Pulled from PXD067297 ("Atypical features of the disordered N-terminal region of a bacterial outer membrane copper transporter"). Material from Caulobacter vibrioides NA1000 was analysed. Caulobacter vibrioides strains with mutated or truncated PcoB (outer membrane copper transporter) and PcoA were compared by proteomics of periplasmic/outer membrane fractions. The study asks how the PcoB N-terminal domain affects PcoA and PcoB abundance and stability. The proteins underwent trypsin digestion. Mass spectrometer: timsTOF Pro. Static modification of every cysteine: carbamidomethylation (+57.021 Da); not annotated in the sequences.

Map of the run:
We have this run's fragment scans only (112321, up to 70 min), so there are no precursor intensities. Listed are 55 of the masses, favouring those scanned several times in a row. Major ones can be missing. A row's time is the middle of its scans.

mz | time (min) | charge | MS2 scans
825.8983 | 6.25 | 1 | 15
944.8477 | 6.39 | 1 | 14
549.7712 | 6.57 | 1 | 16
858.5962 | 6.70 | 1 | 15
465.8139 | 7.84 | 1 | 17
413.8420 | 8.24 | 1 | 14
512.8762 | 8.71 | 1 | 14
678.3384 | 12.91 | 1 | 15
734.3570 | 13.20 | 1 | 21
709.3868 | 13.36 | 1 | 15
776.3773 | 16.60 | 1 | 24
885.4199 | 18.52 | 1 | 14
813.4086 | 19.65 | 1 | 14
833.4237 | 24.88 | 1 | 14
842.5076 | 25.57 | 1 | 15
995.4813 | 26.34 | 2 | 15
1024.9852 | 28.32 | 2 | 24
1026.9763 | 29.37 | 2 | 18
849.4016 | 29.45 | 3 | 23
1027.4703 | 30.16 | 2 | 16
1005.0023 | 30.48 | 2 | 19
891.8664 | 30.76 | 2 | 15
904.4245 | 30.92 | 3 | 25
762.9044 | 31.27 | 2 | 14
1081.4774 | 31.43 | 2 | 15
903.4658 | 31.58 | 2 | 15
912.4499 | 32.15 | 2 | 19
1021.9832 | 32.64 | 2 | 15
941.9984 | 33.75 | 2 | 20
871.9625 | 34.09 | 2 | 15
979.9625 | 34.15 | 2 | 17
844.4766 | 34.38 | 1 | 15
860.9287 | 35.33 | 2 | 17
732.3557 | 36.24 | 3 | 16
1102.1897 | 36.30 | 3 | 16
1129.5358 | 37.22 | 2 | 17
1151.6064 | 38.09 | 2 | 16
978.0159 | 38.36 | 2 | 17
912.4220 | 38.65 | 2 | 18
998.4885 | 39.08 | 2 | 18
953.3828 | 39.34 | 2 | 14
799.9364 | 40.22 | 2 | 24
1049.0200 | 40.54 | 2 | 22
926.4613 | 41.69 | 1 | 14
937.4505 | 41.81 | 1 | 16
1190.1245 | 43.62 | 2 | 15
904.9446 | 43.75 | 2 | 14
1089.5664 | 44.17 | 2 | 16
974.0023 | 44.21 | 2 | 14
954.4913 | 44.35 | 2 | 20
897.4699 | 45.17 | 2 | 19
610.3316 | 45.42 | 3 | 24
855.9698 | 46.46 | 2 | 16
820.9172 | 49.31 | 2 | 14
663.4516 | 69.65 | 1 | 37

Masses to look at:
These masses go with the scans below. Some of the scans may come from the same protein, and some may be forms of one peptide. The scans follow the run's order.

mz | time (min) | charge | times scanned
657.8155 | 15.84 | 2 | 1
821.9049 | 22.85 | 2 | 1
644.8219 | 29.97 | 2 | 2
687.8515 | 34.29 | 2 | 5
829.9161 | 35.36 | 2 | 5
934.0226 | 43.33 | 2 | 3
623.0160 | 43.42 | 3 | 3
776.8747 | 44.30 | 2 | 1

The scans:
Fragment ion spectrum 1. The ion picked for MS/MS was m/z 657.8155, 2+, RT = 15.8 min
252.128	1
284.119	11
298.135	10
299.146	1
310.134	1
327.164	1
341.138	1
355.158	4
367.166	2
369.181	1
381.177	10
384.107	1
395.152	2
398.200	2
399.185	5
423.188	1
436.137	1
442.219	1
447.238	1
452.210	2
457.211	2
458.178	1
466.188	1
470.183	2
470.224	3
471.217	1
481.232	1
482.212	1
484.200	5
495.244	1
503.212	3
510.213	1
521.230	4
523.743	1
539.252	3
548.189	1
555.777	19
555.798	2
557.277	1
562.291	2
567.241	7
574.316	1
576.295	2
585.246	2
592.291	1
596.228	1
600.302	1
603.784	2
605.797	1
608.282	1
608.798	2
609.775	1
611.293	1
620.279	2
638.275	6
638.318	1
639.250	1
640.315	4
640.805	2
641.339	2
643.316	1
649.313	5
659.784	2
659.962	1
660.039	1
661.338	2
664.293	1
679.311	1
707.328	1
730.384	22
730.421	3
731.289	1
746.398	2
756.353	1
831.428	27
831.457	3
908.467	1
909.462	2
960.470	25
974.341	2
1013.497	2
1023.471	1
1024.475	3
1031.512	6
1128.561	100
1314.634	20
Peptide matches:
- DAPAETAPASASAR (0.99)
Source protein: RND family efflux transporter, MFP subunit (CCNA_03300, A0A0H3CC02)
What each peak is: 284.119 is b3 | 327.164 is a4 | 355.158 is b4 | 399.185 is int PAET | 466.188 is b5-H2O | 470.224 is int PAETA | 484.200 is b5 | 555.777 is y12-H2O 2+ | 562.291 is y6 | 567.241 is b6-H2O | 585.246 is b6 | 600.302 is y13 2+ | 638.275 is b7-H2O | 641.339 is y7-H2O | 649.313 is parent-NH3 2+ | 730.384 is y8 | 831.428 is y9 | 960.470 is y10 | 1013.497 is y11-H2O | 1031.512 is y11 | 1128.561 is y12

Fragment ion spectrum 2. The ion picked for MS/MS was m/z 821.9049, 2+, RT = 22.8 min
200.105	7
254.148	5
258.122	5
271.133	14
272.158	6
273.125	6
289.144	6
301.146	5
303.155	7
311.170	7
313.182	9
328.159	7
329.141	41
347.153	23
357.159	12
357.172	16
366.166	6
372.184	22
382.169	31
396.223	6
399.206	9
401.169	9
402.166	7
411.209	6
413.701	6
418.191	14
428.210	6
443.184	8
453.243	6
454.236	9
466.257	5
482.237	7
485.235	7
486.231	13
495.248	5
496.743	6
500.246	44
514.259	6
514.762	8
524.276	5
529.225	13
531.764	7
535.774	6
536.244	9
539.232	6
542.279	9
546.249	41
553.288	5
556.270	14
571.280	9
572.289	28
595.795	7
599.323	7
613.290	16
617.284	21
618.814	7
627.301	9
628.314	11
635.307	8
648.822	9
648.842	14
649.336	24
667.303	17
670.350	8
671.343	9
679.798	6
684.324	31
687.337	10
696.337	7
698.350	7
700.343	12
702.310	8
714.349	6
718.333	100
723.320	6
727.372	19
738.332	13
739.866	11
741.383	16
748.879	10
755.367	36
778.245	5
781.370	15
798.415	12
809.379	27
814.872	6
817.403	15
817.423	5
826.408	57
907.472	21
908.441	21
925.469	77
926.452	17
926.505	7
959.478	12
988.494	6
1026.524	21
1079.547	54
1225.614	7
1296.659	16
Peptide matches:
- AQIDQQAAVTAQAQAE (0.99)
Source protein: RND family efflux transporter, MFP subunit (CCNA_03300, A0A0H3CC02)
What each peak is: 200.105 is b2 | 254.148 is int AVT-H2O | 272.158 is int AVT | 313.182 is b3 | 328.159 is int QQA | 329.141 is y3-H2O | 347.153 is y3 | 372.184 is int TAQA | 401.169 is y4-NH3 | 418.191 is y4 | 428.210 is b4 | 443.184 is int DQQA | 485.235 is int QIDQ | 529.225 is y5-NH3 | 546.249 is y5 | 556.270 is b5 | 617.284 is y6 | 667.303 is b6-NH3 | 684.324 is b6 | 718.333 is y7 | 727.372 is a7 | 738.332 is b7-NH3 | 755.367 is b7 | 809.379 is b8-NH3 | 817.403 is y8 | 826.408 is b8 | 907.472 is b9-H2O | 908.441 is b9-NH3 | 925.469 is b9 | 959.478 is y10 | 1026.524 is b10 | 1079.547 is b11-H2O | 1225.614 is b12 | 1296.659 is b13

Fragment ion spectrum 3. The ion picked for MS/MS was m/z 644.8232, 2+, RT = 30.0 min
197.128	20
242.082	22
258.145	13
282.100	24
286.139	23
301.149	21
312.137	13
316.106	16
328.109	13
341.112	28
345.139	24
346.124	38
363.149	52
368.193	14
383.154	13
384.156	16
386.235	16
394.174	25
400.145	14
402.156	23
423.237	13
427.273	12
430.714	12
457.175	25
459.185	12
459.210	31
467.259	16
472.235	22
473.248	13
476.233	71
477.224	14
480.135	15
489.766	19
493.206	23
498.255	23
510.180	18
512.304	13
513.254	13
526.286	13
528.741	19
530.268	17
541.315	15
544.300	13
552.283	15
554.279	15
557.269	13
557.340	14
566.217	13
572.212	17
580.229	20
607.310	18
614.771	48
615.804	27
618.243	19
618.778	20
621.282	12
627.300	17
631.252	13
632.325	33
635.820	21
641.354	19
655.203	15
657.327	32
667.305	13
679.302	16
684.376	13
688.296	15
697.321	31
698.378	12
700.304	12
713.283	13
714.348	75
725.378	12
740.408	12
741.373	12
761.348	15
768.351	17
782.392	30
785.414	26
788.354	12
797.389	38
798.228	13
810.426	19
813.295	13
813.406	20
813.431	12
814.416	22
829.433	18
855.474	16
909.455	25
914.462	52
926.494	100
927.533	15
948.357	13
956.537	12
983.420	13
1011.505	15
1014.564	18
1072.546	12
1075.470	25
Peptide matches:
- VSGLDGQGVLSQE (0.45)
Source protein: RND family efflux transporter, MFP subunit (CCNA_03300, A0A0H3CC02), if the peptide is right
What each peak is: 258.145 is int SGL | 286.139 is int GLD | 345.139 is y3-H2O | 346.124 is y3-NH3 | 363.149 is y3 | 459.210 is y4-NH3 | 472.235 is b5 | 476.233 is y4 | 632.325 is y6 | 635.820 is parent-H2O 2+ | 657.327 is b7 | 697.321 is b8-NH3 | 714.348 is b8 | 785.414 is a9 | 813.406 is b9 | 909.455 is b10-NH3 | 926.494 is b10

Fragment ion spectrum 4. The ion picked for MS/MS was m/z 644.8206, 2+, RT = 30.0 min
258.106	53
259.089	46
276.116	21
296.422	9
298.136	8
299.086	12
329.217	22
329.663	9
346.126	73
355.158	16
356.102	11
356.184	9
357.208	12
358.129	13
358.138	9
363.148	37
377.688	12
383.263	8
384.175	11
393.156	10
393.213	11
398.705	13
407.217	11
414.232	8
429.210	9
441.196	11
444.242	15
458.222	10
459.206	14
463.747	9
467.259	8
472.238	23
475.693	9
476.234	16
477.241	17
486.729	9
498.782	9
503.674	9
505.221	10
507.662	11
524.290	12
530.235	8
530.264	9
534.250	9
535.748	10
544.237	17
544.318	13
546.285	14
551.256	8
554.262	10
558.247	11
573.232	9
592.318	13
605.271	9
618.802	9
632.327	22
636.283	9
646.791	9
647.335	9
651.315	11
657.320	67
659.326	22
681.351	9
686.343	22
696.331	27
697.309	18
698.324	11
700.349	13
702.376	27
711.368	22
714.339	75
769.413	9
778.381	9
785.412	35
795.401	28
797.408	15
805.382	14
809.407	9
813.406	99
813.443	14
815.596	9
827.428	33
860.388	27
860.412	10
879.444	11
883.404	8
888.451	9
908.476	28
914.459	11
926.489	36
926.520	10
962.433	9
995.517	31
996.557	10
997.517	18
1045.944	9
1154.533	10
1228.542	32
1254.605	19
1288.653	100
Peptide matches:
- VSGLDGQGVLSQE (0.99)
Source protein: RND family efflux transporter, MFP subunit (CCNA_03300, A0A0H3CC02)
What each peak is: 258.106 is y2-H2O | 259.089 is y2-NH3 | 276.116 is y2 | 329.217 is a4 | 346.126 is y3-NH3 | 357.208 is b4 | 363.148 is y3 | 444.242 is a5 | 458.222 is y4-H2O | 459.206 is y4-NH3 | 472.238 is b5 | 476.234 is y4 | 632.327 is y6 | 657.320 is b7 | 686.343 is a8 | 696.331 is b8-H2O | 697.309 is b8-NH3 | 714.339 is b8 | 785.412 is a9 | 795.401 is b9-H2O | 813.406 is b9 | 908.476 is b10-H2O | 926.489 is b10 | 995.517 is b11-H2O

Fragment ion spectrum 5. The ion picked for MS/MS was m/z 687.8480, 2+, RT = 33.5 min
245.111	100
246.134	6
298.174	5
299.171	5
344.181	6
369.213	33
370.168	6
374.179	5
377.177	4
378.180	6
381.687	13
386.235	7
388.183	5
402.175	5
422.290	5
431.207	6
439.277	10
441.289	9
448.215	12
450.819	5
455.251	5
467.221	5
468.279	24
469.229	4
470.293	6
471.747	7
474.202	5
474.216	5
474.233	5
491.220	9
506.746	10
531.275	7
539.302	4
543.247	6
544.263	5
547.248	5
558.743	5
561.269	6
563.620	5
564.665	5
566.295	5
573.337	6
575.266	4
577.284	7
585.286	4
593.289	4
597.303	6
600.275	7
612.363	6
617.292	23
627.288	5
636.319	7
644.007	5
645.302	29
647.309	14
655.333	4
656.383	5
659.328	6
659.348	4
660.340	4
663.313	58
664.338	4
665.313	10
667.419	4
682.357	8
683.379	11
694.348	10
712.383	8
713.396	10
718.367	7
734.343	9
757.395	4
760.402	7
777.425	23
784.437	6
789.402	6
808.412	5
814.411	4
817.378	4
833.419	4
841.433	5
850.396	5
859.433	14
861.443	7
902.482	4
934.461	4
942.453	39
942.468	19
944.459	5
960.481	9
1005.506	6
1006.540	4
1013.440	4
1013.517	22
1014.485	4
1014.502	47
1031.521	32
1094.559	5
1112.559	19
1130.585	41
Peptide matches:
- ATFGASGAPVTAVPE (0.99)
Source protein: RND family efflux transporter, MFP subunit (CCNA_03300, A0A0H3CC02)
What each peak is: 245.111 is y2 | 298.174 is int PVT | 344.181 is y3 | 369.213 is int APVT | 377.177 is b4 | 448.215 is b5 | 468.279 is int PVTAV | 645.302 is b8-H2O | 663.313 is b8 | 712.383 is y7 | 841.433 is b10-H2O | 859.433 is b10 | 942.468 is b11-H2O | 960.481 is b11 | 1013.517 is b12-H2O | 1031.521 is b12 | 1112.559 is b13-H2O | 1130.585 is b13

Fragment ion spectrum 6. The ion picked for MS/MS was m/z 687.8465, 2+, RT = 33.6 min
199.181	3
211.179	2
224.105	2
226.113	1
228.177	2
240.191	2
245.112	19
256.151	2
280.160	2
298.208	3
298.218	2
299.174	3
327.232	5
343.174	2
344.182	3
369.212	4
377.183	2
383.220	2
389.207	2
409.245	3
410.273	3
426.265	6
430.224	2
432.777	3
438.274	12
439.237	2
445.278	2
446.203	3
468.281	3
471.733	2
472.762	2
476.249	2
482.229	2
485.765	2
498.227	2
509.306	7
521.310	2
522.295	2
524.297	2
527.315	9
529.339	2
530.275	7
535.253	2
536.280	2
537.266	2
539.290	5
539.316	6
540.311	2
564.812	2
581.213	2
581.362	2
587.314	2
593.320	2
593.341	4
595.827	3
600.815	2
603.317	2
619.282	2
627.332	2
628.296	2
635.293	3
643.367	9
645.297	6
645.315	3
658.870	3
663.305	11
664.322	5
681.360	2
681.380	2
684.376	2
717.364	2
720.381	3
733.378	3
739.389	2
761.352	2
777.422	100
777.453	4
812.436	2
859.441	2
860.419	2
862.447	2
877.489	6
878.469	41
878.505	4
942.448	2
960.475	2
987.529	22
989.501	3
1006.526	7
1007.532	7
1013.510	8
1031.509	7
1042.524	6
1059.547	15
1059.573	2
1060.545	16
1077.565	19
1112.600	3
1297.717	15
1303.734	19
The same precursor as scan 5 and at about the same time. The peaks in common include that scan's b4, b8, b10, b11, b12, y2 and y3.
Peptide matches:
- ATFGASGAPVTAVPE (0.85)
Source protein: RND family efflux transporter, MFP subunit (CCNA_03300, A0A0H3CC02)
What each peak is: 245.112 is y2 | 344.182 is y3 | 377.183 is b4 | 535.253 is b6 | 645.297 is b8-H2O | 663.305 is b8 | 859.441 is b10 | 960.475 is b11 | 1013.510 is b12-H2O | 1031.509 is b12

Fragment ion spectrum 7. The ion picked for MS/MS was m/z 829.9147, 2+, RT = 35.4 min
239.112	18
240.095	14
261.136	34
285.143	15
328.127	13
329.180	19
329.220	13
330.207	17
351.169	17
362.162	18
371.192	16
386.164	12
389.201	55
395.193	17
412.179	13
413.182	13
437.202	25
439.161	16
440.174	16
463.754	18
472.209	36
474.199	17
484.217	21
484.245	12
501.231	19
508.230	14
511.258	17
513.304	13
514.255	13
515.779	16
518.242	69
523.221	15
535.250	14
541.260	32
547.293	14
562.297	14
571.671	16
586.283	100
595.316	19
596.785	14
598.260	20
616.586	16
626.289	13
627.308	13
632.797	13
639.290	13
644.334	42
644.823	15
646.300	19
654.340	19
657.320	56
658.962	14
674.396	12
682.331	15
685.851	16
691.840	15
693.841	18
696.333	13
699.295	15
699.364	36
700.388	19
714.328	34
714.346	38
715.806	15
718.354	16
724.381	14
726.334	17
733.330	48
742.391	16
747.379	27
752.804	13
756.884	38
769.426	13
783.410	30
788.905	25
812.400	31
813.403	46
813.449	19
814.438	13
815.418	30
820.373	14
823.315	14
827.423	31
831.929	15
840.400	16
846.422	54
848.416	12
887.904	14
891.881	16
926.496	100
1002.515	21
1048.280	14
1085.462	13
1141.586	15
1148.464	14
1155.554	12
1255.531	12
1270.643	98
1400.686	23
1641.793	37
Relative to scan 4, this peptide measures about 370.19 Da heavier. Recurring here: scan 4's b7, b8, b9 and b10. Moved by the same mass: scan 4's y2 to 646.300 (y5 here), y3 to 733.330 (y6 here), y4 to 846.422 (y7 here), y6 to 1002.515 (y9 here).
Peptide matches:
- VSGLDGQGVLSQEQIE (0.90)
Source protein: RND family efflux transporter, MFP subunit (CCNA_03300, A0A0H3CC02)
What each peak is: 329.180 is int LSQ | 371.192 is y3-H2O | 386.164 is int QEQ | 389.201 is y3 | 511.258 is b6-H2O | 518.242 is y4 | 646.300 is y5 | 657.320 is b7 | 696.333 is b8-H2O | 714.346 is b8 | 733.330 is y6 | 813.403 is b9 | 846.422 is y7 | 926.496 is b10 | 1002.515 is y9 | 1141.586 is b12 | 1270.643 is b13

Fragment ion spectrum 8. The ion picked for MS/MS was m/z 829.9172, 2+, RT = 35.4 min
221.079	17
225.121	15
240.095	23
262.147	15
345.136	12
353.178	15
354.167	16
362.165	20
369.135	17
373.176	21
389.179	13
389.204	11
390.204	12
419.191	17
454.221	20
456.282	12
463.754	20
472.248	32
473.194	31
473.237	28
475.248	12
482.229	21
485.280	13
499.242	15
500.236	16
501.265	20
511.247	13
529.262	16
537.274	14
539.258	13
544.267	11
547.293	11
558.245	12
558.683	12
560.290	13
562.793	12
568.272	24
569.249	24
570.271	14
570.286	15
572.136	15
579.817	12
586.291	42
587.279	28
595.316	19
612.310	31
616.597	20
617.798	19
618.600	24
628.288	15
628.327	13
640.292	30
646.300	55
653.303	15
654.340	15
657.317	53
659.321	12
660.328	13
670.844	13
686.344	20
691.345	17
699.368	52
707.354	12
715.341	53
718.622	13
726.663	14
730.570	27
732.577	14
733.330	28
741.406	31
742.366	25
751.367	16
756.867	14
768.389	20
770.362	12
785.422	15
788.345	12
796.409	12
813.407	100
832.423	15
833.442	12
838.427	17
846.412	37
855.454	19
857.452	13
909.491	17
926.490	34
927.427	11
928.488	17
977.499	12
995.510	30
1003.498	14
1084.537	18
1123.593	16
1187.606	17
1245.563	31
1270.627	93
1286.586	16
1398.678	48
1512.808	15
Same precursor as scan 7 and at about the same time. The peaks in common include that scan's b7, b9, b10, b13, y3, y5, y6 and y7.
Peptide matches:
- VSGLDGQGVLSQEQIE (0.99)
Source protein: RND family efflux transporter, MFP subunit (CCNA_03300, A0A0H3CC02)
What each peak is: 345.136 is int SQE | 389.204 is y3 | 454.221 is b5-H2O | 472.248 is b5 | 473.194 is int SQEQ | 500.236 is y4-H2O | 501.265 is a6 | 511.247 is b6-H2O | 529.262 is b6 | 628.288 is y5-H2O | 640.292 is b7-NH3 | 646.300 is y5 | 657.317 is b7 | 733.330 is y6 | 813.407 is b9 | 846.412 is y7 | 926.490 is b10 | 995.510 is b11-H2O | 1123.593 is b12-H2O | 1187.606 is y11 | 1270.627 is b13 | 1398.678 is b14

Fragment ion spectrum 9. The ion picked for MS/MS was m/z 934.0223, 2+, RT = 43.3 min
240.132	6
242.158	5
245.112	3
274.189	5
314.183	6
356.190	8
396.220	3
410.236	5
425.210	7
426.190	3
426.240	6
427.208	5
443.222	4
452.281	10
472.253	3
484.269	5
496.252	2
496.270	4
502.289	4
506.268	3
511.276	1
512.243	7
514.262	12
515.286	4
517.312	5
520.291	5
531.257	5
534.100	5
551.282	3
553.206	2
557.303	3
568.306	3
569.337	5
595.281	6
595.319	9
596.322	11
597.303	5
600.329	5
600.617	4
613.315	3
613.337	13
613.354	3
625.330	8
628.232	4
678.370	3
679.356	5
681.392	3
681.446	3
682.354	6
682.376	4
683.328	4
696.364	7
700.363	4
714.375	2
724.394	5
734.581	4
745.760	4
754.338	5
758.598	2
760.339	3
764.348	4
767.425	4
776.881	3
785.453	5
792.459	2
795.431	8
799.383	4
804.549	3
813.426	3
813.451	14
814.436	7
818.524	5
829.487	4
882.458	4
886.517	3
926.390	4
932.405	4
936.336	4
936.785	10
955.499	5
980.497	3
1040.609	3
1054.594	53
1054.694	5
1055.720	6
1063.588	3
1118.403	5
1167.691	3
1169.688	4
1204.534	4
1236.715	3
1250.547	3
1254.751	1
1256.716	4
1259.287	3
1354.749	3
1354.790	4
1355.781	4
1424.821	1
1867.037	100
Peptide matches:
- AGQSVAVSLPAGQALSGVVR (0.90)
Source protein: RND family efflux transporter, MFP subunit (CCNA_03300, A0A0H3CC02)
What each peak is: 274.189 is y2 | 425.210 is b5-H2O | 426.190 is b5-NH3 | 443.222 is b5 | 496.252 is b6-H2O | 514.262 is b6 | 517.312 is y5 | 595.319 is b7-H2O | 613.337 is b7 | 682.354 is b8-H2O | 683.328 is b8-NH3 | 700.363 is b8 | 785.453 is a9 | 795.431 is b9-H2O | 813.451 is b9 | 829.487 is y8 | 886.517 is y9 | 1054.594 is y11 | 1167.691 is y12 | 1236.715 is y13-H2O | 1424.821 is y15 | 1867.037 is parent

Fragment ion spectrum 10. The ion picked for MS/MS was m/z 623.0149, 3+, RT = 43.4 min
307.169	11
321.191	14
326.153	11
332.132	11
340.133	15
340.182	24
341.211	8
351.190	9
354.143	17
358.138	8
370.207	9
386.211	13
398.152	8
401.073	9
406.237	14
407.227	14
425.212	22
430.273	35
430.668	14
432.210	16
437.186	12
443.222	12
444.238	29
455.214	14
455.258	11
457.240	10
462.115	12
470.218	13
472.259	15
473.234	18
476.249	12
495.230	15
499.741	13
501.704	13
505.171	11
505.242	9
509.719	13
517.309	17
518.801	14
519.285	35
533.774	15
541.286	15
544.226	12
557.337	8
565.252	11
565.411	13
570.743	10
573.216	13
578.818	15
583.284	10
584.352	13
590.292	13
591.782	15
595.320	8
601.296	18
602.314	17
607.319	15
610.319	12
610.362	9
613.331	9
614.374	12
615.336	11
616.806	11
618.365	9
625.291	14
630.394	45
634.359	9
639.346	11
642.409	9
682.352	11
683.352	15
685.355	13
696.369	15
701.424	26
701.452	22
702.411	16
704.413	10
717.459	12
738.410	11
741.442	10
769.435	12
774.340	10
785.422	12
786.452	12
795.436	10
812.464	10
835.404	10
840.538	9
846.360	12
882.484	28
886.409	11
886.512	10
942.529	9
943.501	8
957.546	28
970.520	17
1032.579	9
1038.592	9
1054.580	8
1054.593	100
Same neutral mass as scan 9, in a different charge state and at about the same time. Shared peaks include scan 9's b5, b7, y5, y9 and y11.
Peptide matches:
- AGQSVAVSLPAGQALSGVVR (0.99)
Source protein: RND family efflux transporter, MFP subunit (CCNA_03300, A0A0H3CC02)
What each peak is: 370.207 is int GQAL | 406.237 is y8-H2O 2+ | 425.212 is b5-H2O | 430.273 is y4 | 443.222 is b5 | 517.309 is y5 | 518.801 is y11-H2O 2+ | 519.285 is y11-NH3 2+ | 584.352 is y12 2+ | 595.320 is b7-H2O | 613.331 is b7 | 630.394 is y6 | 682.352 is b8-H2O | 701.424 is y7 | 704.413 is y15-NH3 2+ | 795.436 is b9-H2O | 812.464 is y8-NH3 | 886.512 is y9 | 957.546 is y10 | 1054.593 is y11

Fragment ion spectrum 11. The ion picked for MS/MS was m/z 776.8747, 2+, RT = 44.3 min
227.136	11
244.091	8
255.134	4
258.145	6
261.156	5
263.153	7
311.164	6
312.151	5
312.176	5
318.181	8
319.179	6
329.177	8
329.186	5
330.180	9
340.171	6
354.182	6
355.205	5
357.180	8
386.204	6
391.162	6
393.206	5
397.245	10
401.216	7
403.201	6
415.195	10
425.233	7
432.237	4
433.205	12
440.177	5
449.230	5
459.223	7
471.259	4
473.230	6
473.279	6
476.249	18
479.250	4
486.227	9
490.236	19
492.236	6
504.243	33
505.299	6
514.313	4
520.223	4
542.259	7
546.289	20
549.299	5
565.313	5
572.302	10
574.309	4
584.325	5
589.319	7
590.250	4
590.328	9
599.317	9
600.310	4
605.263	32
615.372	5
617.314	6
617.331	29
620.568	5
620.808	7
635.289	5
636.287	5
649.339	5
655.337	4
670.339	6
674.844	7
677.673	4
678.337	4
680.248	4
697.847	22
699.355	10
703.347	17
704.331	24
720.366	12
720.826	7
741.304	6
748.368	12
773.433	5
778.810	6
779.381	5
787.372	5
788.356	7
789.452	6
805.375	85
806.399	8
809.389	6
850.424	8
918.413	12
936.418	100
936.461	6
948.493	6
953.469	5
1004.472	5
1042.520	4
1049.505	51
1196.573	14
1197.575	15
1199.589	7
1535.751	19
Peptide matches:
- ADGLFLMTVDSNNR (0.99)
Source protein: RND family efflux transporter, MFP subunit (CCNA_03300, A0A0H3CC02)
What each peak is: 244.091 is b3 | 318.181 is int GLF | 357.180 is b4 | 403.201 is y3 | 433.205 is int DGLF | 476.249 is a5 | 486.227 is b5-H2O | 490.236 is y4 | 504.243 is b5 | 599.317 is b6-H2O | 605.263 is y5 | 617.331 is b6 | 655.337 is y11 2+ | 674.844 is y12-H2O 2+ | 704.331 is y6 | 748.368 is b7 | 787.372 is y7-H2O | 788.356 is y7-NH3 | 805.375 is y7 | 918.413 is y8-H2O | 936.418 is y8 | 948.493 is b9 | 1049.505 is y9 | 1196.573 is y10 | 1197.575 is y10 M+1

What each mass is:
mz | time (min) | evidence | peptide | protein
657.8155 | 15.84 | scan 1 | DAPAETAPASASAR | RND family efflux transporter, MFP subunit (A0A0H3CC02)
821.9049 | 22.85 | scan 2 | AQIDQQAAVTAQAQAE | RND family efflux transporter, MFP subunit (A0A0H3CC02)
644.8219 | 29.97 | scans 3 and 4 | VSGLDGQGVLSQE | RND family efflux transporter, MFP subunit (A0A0H3CC02)
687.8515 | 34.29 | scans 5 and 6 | ATFGASGAPVTAVPE | RND family efflux transporter, MFP subunit (A0A0H3CC02)
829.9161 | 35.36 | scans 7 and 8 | VSGLDGQGVLSQEQIE | RND family efflux transporter, MFP subunit (A0A0H3CC02)
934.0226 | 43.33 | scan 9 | AGQSVAVSLPAGQALSGVVR | RND family efflux transporter, MFP subunit (A0A0H3CC02)
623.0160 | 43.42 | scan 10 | AGQSVAVSLPAGQALSGVVR | RND family efflux transporter, MFP subunit (A0A0H3CC02)
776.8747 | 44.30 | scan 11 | ADGLFLMTVDSNNR | RND family efflux transporter, MFP subunit (A0A0H3CC02)

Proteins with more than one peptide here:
- Scans 1, 2, 4, 5, 6, 7, 8, 9, 10 and 11: 7 peptides of RND family efflux transporter, MFP subunit (CCNA_03300, A0A0H3CC02). These scans cover residues 44-57, 123-138, 142-157, 233-252, 285-299 and 306-319 of its 369 residues. Scan 3 may belong here too.